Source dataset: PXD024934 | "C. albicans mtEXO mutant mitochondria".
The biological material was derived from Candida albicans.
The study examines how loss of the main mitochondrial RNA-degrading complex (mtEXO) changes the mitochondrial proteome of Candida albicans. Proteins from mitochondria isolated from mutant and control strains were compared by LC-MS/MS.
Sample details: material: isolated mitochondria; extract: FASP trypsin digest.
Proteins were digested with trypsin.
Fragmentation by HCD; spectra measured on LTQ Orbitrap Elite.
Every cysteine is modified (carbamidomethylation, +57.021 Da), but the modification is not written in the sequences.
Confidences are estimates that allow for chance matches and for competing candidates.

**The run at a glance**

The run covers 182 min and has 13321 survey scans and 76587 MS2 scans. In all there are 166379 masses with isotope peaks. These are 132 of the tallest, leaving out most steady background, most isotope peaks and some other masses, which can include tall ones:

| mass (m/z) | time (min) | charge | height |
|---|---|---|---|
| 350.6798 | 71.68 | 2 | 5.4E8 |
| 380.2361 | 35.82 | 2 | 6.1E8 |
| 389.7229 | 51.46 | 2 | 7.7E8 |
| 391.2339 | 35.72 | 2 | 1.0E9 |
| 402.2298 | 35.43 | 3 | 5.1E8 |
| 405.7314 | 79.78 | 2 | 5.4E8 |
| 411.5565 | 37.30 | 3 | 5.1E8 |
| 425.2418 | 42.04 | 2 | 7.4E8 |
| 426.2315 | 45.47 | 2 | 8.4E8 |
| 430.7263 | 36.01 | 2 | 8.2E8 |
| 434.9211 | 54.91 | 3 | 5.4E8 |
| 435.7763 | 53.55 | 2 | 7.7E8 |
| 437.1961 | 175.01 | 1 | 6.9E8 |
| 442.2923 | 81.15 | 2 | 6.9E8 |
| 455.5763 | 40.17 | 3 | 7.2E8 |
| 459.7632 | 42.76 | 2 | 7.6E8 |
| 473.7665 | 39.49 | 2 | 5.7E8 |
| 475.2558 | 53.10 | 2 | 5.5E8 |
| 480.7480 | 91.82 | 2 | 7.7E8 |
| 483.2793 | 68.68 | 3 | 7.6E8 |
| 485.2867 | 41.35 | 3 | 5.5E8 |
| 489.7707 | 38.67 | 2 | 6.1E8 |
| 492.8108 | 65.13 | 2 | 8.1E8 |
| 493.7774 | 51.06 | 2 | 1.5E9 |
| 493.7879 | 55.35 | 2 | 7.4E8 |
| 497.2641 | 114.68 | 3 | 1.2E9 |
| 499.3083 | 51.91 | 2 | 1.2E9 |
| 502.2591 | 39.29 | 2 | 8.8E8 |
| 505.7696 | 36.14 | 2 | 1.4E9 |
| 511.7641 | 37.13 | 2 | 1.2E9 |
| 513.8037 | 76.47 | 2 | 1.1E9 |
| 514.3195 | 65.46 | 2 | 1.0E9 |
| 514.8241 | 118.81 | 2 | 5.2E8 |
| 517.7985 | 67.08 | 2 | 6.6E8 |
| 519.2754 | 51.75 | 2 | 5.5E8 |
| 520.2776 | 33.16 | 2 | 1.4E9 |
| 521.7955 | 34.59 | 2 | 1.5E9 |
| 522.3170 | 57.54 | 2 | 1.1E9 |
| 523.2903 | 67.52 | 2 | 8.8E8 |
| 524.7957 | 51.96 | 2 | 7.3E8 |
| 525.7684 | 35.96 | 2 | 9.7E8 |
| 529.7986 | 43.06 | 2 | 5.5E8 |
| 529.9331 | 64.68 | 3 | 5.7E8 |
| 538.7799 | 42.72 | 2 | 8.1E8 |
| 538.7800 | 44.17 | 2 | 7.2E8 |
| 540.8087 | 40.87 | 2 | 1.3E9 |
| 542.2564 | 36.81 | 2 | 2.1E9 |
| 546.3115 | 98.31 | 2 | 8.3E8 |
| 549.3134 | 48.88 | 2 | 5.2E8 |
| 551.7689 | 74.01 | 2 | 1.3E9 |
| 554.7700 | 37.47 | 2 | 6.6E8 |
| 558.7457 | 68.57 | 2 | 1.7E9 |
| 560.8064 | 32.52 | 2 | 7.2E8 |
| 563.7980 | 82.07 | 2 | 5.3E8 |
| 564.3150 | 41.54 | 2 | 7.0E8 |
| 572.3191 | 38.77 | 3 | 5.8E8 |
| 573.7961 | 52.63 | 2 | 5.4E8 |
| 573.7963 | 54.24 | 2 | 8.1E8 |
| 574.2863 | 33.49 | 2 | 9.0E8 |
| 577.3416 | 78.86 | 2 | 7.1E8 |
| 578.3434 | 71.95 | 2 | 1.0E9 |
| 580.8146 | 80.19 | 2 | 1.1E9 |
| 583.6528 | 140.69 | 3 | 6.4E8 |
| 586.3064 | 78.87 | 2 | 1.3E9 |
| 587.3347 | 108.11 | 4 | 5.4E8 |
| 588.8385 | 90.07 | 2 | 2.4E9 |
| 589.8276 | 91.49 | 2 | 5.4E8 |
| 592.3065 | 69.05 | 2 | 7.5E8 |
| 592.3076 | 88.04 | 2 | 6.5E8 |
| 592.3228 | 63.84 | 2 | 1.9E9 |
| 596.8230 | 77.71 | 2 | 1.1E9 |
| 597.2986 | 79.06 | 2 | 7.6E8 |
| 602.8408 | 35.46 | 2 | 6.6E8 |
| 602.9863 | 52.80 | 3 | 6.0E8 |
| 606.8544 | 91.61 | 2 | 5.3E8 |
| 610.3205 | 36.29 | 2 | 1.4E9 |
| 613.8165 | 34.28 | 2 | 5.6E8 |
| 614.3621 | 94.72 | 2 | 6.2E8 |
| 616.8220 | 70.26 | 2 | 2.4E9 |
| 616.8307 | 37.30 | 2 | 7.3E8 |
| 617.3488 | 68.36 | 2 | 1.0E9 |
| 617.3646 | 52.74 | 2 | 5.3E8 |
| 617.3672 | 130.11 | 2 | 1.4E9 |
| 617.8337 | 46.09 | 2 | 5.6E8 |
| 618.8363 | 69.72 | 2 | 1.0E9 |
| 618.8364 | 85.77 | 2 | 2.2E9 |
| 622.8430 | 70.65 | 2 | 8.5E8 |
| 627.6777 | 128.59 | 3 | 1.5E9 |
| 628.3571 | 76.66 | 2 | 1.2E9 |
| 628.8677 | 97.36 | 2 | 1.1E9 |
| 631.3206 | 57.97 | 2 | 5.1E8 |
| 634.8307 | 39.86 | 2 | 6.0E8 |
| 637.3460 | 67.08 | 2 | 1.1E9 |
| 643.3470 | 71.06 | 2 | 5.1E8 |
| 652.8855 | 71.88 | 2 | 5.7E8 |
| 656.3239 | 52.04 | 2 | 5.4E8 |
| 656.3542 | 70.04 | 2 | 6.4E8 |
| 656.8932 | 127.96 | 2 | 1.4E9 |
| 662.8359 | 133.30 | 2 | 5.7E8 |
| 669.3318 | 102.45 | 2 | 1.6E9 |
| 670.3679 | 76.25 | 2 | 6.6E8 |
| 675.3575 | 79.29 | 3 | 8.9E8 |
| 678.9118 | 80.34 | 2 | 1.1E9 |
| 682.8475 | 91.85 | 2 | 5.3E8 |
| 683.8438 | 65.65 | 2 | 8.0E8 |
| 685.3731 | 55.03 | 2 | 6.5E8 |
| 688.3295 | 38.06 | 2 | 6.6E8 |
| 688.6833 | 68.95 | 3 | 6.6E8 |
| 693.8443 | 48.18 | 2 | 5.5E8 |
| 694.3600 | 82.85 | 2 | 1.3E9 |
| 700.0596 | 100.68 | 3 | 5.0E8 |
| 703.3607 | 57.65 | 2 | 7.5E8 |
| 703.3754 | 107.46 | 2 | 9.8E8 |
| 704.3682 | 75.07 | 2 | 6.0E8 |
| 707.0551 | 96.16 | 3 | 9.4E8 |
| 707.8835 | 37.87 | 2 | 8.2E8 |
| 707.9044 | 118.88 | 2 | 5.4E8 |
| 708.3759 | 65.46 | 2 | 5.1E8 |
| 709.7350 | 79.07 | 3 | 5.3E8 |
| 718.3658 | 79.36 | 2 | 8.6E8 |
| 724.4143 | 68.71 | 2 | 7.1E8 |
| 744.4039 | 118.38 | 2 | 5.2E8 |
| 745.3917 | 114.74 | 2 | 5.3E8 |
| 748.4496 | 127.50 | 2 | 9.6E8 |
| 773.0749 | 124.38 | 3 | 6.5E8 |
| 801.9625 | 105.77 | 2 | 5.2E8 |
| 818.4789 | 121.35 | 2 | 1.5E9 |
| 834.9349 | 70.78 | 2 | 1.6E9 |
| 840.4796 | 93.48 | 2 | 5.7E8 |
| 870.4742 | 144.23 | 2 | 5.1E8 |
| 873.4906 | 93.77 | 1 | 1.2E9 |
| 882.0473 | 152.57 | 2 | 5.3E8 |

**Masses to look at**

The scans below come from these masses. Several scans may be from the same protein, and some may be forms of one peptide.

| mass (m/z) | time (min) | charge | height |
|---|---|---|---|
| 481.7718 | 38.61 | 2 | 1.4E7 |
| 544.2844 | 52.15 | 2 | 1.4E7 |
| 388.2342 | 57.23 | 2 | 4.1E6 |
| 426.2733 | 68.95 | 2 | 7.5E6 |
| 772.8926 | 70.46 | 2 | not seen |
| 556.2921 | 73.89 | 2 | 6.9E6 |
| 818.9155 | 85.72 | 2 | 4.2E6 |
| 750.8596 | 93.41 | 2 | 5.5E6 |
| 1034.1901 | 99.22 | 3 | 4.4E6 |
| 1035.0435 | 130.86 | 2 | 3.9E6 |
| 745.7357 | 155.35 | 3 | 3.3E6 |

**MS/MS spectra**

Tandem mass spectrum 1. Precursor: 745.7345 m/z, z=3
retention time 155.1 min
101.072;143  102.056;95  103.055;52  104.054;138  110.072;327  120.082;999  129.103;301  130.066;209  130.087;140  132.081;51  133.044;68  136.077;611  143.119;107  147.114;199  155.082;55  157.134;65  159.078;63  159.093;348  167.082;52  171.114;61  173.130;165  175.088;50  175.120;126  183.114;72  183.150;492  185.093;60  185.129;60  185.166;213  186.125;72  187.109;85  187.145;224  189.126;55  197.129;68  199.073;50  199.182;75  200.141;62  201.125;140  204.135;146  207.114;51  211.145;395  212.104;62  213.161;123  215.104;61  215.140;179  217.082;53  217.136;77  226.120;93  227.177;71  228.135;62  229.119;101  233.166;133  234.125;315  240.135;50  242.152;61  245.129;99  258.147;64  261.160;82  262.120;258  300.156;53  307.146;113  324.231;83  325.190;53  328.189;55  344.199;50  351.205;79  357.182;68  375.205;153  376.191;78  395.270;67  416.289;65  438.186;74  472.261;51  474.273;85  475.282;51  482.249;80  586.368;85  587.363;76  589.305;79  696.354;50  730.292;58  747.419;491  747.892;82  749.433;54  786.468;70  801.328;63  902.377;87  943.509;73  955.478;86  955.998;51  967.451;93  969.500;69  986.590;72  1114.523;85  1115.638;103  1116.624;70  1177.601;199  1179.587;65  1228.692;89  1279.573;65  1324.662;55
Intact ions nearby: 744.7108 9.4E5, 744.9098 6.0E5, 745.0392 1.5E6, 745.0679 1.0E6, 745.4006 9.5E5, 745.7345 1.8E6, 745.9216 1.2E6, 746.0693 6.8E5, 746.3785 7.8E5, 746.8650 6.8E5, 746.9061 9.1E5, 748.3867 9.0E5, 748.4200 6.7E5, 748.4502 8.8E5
Matched peaks:
mz,ion
101.072,Q immonium
102.056,E immonium
104.054,M immonium
110.072,H immonium
120.082,F immonium
129.103,y1-H2O
130.087,y1-NH3
136.077,Y immonium
147.114,y1
183.150,a2
186.125,y2-H2O
187.109,y2-NH3
204.135,y2
211.145,b2
324.231,b3
351.205,y3
395.270,int(PILA)
482.249,y4
589.305,y10^2
955.478,y16^2
967.451,y8
1177.601,y10
1324.662,y11
Peptide: IPILAYTHFPILQEDMFGK with an M+2 precursor (prob. 99%)

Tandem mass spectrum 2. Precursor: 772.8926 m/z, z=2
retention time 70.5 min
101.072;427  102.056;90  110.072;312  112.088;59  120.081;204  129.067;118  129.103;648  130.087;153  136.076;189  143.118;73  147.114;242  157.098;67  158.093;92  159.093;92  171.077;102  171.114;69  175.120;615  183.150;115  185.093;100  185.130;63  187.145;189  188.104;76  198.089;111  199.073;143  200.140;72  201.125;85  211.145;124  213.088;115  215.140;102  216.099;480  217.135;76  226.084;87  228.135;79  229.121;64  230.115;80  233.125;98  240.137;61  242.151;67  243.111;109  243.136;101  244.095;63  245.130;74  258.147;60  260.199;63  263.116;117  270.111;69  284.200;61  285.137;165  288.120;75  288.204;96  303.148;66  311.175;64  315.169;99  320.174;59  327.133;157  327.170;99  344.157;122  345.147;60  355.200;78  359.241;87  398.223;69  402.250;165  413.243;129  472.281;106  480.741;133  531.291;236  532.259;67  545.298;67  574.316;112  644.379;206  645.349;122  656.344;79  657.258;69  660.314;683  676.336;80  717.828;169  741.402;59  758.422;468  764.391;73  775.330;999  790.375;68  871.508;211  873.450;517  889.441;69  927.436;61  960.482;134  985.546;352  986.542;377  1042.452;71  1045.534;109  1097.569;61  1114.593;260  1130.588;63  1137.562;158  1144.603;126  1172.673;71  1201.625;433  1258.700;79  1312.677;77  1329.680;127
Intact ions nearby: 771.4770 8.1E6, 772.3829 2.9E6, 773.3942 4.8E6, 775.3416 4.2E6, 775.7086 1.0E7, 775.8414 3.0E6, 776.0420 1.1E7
Matched peaks:
mz,ion
101.072,Q immonium
102.056,E immonium
112.088,R-NH3 immonium
158.093,y1-NH3
175.120,y1
188.104,a2
198.089,b2-H2O
199.073,b2-NH3
216.099,b2
288.204,y2
327.133,b3-NH3
344.157,b3
402.250,y3
531.291,y4
644.379,y5
656.344,y11-H2O^2
657.258,b6-NH3
741.402,y6-NH3
758.422,y6
764.391,precursor-NH3^2
871.508,y7
985.546,y8
986.542,y8 iso1
1097.569,y9-NH3
1114.593,y9
1201.625,y10
1312.677,y11-NH3
1329.680,y11
Peptide: TNQSENLNLENLR (prob. 99%)

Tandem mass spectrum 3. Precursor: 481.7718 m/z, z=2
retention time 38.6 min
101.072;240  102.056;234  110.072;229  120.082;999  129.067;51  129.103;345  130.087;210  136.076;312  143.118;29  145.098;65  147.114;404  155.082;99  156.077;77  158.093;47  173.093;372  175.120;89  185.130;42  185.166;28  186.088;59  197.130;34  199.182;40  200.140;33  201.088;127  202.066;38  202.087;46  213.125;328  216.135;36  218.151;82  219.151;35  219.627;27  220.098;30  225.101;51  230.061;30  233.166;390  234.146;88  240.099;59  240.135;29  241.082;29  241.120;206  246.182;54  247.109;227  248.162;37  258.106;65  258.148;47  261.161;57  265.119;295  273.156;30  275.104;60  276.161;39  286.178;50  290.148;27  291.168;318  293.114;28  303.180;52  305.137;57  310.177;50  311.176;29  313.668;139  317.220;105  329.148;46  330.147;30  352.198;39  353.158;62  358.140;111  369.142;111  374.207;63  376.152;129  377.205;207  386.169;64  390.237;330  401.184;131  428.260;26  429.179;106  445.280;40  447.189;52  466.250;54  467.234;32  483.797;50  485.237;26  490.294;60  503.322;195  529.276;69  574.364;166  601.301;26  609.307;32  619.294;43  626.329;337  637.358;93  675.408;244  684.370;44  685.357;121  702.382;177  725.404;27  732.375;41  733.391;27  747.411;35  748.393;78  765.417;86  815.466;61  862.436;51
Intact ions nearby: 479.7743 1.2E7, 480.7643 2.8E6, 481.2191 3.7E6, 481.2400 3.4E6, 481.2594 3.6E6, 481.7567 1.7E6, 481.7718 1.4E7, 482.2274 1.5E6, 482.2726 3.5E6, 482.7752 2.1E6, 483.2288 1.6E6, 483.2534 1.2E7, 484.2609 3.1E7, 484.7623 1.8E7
Matched peaks:
mz,ion
101.072,Q immonium
102.056,E immonium
120.082,F immonium
129.103,y1-H2O
130.087,y1-NH3
147.114,y1
200.140,y2-H2O
218.151,y2
233.166,a2
261.161,b2
317.220,y3
386.169,int(QEQ)
445.280,y4
485.237,int(QEQV)
684.370,y6-H2O
685.357,y6-NH3
702.382,y6
815.466,y7
Peptide: FLQEQVAK (prob. 99%)

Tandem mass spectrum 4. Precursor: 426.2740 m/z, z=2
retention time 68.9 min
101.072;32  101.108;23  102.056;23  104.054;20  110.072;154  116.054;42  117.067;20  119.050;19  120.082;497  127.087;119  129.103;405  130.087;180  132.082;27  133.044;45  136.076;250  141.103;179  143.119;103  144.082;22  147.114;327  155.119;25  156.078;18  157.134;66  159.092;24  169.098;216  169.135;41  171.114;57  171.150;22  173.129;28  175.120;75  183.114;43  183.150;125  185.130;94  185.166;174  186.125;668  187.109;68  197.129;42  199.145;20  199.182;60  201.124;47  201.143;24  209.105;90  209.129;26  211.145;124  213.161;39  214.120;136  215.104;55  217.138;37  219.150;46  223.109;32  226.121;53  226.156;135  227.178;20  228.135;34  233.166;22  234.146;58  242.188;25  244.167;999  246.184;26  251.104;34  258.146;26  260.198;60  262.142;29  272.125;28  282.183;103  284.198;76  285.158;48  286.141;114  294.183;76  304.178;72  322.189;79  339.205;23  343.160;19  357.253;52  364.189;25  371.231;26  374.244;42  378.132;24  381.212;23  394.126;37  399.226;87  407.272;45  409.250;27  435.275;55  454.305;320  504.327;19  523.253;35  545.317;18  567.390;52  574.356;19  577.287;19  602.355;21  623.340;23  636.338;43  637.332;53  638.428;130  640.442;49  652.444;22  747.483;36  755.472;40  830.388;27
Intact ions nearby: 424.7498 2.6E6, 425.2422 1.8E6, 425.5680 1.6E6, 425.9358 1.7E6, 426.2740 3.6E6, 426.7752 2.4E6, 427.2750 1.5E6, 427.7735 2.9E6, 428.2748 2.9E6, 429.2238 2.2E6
Matched peaks:
mz,ion
101.108,K immonium
129.103,y1-H2O
130.087,y1-NH3
147.114,y1
186.125,a2
214.120,b2
226.156,y2-H2O
244.167,y2
282.183,int(AIP)
284.198,y5^2
285.158,b3
357.253,y3
381.212,b4-NH3
454.305,y4
567.390,y5
638.428,y6
Peptide: NVAIPLPK (prob. 99%)

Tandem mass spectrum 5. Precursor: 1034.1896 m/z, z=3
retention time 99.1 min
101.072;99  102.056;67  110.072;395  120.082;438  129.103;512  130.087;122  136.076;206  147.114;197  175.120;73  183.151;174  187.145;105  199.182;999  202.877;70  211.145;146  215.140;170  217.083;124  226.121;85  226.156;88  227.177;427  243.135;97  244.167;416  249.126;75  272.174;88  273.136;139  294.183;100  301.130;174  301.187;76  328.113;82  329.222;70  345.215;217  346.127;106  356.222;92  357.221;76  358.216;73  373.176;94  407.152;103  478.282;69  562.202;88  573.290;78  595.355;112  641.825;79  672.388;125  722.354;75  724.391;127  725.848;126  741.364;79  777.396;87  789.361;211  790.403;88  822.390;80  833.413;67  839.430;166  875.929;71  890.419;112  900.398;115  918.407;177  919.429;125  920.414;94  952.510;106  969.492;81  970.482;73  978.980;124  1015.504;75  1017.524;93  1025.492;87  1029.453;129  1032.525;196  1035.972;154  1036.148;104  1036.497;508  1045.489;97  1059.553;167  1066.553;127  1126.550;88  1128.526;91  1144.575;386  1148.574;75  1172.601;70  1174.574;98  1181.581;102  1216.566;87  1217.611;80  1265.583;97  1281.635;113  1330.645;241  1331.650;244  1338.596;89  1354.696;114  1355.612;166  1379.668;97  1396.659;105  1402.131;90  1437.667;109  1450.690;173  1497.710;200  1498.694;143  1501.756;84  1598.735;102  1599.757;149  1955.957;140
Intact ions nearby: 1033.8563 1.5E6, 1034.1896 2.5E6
Matched peaks:
mz,ion
102.056,E immonium
110.072,H immonium
120.082,F immonium
129.103,y1-H2O
130.087,y1-NH3
147.114,y1
183.151,int(PL-CO)
187.145,int(LT-CO)
199.182,a2
211.145,int(PL)
215.140,int(LT)
217.083,int(ES)
226.156,y2-H2O
227.177,b2
243.135,int(IE)
244.167,y2
249.126,int(FT)
328.113,int(ESE-H2O)
345.215,y3
346.127,int(ESE)
356.222,b3
595.355,y5
641.825,y11^2
724.391,y6
822.390,y7-NH3
839.430,y7
952.510,y8
970.482,y17-NH3^2
978.980,y17^2
1045.489,b9
1066.553,y9
1126.550,b10-H2O
1144.575,b10
1148.574,y20-NH3^2
1181.581,y10
1265.583,y11-NH3
1354.696,b12
1379.668,y12-H2O
1437.667,y25^2
1498.694,y13
1501.756,b13
1599.757,y14
Peptide: LIESETDEKVPLFTTDTN(deam)NIDEHLTPK (prob. 50%); else LIESETDEKVPLFTTDTNNIDEHLTPK with an M+1 precursor (prob. 40%)
The 1 Da shift has two readings: isotope or deamidation.

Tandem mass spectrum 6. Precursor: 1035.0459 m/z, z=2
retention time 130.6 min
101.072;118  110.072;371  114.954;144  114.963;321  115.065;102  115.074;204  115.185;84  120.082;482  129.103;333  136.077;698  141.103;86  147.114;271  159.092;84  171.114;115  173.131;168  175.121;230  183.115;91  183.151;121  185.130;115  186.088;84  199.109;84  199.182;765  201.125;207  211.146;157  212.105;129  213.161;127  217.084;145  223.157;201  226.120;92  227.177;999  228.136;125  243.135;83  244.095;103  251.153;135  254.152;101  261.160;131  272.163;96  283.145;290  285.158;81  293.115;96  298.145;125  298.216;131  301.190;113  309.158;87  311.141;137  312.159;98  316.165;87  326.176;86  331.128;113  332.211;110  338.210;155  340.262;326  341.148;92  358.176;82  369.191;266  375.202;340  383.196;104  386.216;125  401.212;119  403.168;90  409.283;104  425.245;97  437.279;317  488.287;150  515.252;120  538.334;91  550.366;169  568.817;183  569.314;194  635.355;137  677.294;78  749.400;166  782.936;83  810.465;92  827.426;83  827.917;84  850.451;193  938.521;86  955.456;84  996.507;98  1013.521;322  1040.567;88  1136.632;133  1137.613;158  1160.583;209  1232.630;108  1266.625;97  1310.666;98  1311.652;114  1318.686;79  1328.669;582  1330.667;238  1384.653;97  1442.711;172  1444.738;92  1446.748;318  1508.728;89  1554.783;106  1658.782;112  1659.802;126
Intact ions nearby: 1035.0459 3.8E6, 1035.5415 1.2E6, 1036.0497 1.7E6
Matched peaks:
mz,ion
120.082,F immonium
129.103,y1-H2O
136.077,Y immonium
147.114,y1
199.182,a2
227.177,b2
254.152,int(LAS-H2O)
261.160,y2
272.163,int(LAS)
298.216,int(ILA)
316.165,int(PAF)
331.128,int(SEN)
340.262,b3
341.148,int(ENP)
358.176,y3-NH3
375.202,y3
488.287,y4
635.355,y5
749.400,y6
850.451,y7
1013.521,y8
1160.583,y9
1310.666,y11-H2O
1311.652,y11-NH3
1328.669,y11
1442.711,y12
1658.782,y14
Peptide: LILASENPAFYTNFINNK (prob. 99%)

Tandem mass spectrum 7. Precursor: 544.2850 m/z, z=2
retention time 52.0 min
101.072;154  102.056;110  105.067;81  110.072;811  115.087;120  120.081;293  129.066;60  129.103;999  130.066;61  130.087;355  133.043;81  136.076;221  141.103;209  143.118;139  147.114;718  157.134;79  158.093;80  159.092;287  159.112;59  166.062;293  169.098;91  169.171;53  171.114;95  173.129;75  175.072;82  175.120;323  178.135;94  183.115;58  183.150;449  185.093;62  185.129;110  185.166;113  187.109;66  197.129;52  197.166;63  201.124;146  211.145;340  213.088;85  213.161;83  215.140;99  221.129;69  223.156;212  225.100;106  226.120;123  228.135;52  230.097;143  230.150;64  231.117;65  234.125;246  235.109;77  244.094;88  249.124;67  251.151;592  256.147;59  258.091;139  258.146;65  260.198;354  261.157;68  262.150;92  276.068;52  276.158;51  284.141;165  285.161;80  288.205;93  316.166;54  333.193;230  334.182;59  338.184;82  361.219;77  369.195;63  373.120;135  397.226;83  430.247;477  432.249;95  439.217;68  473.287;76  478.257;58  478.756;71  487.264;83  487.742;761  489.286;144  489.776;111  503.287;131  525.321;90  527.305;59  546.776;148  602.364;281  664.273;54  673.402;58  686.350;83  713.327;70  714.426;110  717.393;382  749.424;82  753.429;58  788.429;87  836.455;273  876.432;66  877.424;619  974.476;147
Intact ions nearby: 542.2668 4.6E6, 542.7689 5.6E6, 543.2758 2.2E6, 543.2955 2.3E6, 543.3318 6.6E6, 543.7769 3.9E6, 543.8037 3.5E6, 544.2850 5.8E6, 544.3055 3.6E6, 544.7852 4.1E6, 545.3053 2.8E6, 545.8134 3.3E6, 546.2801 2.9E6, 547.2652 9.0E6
Matched peaks:
mz,ion
101.072,Q immonium
133.043,C(cam) immonium
158.093,y1-NH3
175.120,y1
183.150,a2
211.145,b2
262.150,y2
361.219,y3
373.120,int(PCD)
439.217,y7^2
487.742,y8^2
602.364,y5
713.327,int(PCDIQV)
717.393,y6
877.424,y7
974.476,y8
Peptide: LPCDIQVSR (prob. 99%)

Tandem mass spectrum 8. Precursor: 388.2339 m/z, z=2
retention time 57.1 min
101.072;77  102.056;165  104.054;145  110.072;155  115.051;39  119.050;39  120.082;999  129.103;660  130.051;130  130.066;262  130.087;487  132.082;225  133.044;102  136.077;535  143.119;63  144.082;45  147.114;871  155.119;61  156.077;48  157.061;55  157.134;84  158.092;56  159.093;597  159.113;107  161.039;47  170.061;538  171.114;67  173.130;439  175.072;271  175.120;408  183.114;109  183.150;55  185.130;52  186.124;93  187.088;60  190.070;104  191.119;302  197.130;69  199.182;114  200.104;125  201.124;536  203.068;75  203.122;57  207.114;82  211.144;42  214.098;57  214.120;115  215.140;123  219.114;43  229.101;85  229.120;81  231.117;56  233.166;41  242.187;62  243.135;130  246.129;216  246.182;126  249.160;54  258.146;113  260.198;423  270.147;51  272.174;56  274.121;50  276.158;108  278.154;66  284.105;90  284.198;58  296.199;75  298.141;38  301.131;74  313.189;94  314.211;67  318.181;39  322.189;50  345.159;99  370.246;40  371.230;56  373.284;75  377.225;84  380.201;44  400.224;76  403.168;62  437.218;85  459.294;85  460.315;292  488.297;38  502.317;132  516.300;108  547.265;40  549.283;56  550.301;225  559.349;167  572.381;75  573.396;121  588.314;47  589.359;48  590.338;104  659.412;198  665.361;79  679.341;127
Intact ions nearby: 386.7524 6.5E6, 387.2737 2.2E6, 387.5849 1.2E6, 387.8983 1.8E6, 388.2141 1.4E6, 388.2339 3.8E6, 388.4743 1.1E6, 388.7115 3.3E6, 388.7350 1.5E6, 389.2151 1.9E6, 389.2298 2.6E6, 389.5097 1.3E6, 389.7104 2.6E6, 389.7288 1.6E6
Matched peaks:
mz,ion
129.103,y1-H2O
130.087,y1-NH3
147.114,y1
175.072,a2
203.068,b2
242.187,y2-H2O
260.198,y2
298.141,b3-H2O
373.284,y3
460.315,y4
573.396,y5
Peptide: DSISLIK (prob. 95%)

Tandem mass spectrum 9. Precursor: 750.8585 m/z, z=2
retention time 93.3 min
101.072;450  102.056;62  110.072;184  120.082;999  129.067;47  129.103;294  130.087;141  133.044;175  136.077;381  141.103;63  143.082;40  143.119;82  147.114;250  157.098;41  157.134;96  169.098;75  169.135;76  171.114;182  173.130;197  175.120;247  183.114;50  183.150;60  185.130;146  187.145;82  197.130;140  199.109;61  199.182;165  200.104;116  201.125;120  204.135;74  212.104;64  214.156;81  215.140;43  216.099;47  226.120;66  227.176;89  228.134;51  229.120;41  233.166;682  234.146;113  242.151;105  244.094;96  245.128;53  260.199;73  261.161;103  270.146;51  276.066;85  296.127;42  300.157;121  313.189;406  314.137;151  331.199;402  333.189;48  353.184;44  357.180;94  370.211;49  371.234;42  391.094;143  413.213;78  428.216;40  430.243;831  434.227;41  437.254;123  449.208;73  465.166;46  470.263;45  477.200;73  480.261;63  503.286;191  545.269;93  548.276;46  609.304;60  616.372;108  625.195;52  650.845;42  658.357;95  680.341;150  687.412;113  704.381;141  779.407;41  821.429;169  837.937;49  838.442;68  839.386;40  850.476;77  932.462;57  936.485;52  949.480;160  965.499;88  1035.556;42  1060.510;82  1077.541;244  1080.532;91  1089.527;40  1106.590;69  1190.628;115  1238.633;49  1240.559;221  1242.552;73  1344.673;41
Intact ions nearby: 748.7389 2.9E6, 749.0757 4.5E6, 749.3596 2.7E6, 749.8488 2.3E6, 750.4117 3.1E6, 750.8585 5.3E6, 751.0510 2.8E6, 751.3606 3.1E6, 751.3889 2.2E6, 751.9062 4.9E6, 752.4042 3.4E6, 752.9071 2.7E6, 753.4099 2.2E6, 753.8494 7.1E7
Matched peaks:
mz,ion
102.056,E immonium
120.082,F immonium
129.103,y1-H2O
130.087,y1-NH3
133.044,C(cam) immonium
136.077,Y immonium
147.114,y1
233.166,a2
260.199,y2
261.161,b2
357.180,int(INE)
371.234,y3-H2O
391.094,int(CDD)
428.216,int(AINE)
465.166,int(DDYA)
470.263,int(INEL)
503.286,y4
616.372,y5
687.412,y6
850.476,y7
965.499,y8
1080.532,y9
1240.559,y10
Peptide: FICDDYAINELK (prob. 99%)

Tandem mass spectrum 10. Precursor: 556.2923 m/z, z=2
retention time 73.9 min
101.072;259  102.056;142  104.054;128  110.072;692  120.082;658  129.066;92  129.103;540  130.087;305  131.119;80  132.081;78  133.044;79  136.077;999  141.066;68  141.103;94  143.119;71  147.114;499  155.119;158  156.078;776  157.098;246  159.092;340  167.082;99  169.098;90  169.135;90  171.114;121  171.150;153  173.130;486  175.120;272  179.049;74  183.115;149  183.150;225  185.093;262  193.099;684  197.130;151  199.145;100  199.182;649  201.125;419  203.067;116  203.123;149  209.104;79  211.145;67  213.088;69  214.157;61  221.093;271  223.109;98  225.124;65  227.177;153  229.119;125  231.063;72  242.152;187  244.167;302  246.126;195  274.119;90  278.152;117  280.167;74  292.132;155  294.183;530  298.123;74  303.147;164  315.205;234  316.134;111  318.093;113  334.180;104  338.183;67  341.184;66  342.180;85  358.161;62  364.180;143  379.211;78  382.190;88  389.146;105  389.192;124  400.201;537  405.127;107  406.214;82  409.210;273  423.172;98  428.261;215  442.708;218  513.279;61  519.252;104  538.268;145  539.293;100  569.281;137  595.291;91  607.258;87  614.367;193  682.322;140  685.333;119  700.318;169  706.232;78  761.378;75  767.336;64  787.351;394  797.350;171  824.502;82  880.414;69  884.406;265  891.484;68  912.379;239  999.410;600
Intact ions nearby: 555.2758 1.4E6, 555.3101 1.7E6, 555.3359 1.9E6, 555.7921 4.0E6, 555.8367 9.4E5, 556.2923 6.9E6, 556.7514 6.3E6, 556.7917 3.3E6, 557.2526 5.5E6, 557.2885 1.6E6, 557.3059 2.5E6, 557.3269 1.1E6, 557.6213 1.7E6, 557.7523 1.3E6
Matched peaks:
mz,ion
101.072,Q immonium
104.054,M immonium
129.103,y1-H2O
130.087,y1-NH3
136.077,Y immonium
147.114,y1
199.182,a2
227.177,b2
278.152,y2
298.123,int(PSM-H2O)
316.134,int(PSM)
389.192,y3-NH3
406.214,y3
423.172,int(MYQ)
442.708,y7^2
569.281,y4
607.258,int(PSMYQ)
700.318,y5
787.351,y6
884.406,y7
Peptide: LIPSMYQMK with an M+1 precursor (prob. 99%)

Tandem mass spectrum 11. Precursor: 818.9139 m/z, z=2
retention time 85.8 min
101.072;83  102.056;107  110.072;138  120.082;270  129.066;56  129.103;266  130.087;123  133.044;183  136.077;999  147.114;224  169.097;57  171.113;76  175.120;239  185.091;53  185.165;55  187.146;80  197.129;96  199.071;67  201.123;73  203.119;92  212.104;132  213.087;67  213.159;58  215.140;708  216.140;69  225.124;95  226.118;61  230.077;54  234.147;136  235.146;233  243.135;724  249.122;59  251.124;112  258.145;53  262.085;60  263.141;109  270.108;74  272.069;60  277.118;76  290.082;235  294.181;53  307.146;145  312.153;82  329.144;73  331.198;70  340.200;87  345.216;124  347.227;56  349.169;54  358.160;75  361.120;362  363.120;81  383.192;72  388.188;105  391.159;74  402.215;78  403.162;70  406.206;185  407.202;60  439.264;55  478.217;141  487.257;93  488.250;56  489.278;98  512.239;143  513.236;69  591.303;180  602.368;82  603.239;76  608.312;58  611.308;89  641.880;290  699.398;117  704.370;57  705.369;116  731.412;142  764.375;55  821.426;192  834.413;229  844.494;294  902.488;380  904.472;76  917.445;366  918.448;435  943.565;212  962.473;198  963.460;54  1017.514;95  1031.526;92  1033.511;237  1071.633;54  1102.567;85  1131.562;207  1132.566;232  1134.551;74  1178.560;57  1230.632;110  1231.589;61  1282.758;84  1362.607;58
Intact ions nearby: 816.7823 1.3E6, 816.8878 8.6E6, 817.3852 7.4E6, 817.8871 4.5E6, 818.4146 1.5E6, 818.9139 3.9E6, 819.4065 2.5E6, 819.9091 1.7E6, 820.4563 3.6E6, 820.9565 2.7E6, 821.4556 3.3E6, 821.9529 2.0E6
Matched peaks:
mz,ion
102.056,a1
129.103,y1-H2O
130.087,y1-NH3
136.077,Y immonium
147.114,y1
215.140,a2
225.124,b2-H2O
234.147,y2
243.135,b2
349.169,y3
358.160,int(IED)
388.188,b3-H2O
406.206,b3
478.217,y4
487.257,b4-H2O
591.303,y5
902.488,y8
1017.514,y9
1131.562,y10
1132.566,y10 iso1
1230.632,y11
Peptide: ELYVNDPTIIEDSK with an M+1 precursor (prob. 99%)

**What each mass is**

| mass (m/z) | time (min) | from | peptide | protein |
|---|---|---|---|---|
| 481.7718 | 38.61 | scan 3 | FLQEQVAK | ALG11 |
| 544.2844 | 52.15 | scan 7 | LPCDIQVSR | Mitochondrial inner-membrane-bound regulator family protein (A0A8H6BTY8) |
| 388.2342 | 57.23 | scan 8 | DSISLIK | Mitochondrial inner-membrane-bound regulator family protein (A0A8H6BTY8) |
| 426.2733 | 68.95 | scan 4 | NVAIPLPK | Mitochondrial inner-membrane-bound regulator family protein (A0A8H6BTY8) |
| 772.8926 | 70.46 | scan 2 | TNQSENLNLENLR | Mitochondrial inner-membrane-bound regulator family protein (A0A8H6BTY8) |
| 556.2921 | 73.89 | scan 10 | LIPSMYQMK with an M+1 precursor | Mitochondrial inner-membrane-bound regulator family protein (A0A8H6BTY8) |
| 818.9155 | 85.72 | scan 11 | ELYVNDPTIIEDSK with an M+1 precursor | ALG11 |
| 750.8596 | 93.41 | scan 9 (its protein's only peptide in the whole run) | FICDDYAINELK | Membrane protein PTM1 (A0A1D8PGD2) (rests on one peptide) |
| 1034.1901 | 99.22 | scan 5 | LIESETDEKVPLFTTDTN(deam)NIDEHLTPK (uncertain) | Mitochondrial inner-membrane-bound regulator family protein (A0A8H6BTY8) |
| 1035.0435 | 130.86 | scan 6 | LILASENPAFYTNFINNK | ALG11 |
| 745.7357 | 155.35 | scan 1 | IPILAYTHFPILQEDMFGK with an M+2 precursor | ALG11 |

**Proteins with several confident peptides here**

- Scans 1, 3, 6 and 11: 4 peptides of GDP-Man:Man(3)GlcNAc(2)-PP-Dol alpha-1,2-mannosyltransferase (ALG11, Q59S72). These scans cover residues 62-79, 240-258, 412-419 and 545-558 of its 609 residues.
- Scans 2, 4, 5, 7, 8 and 10: 6 peptides of Mitochondrial inner-membrane-bound regulator family protein (FOB64_006670, A0A8H6BTY8). These scans cover residues 529-541, 572-598, 703-711, 761-777 and 912-918 of its 920 residues.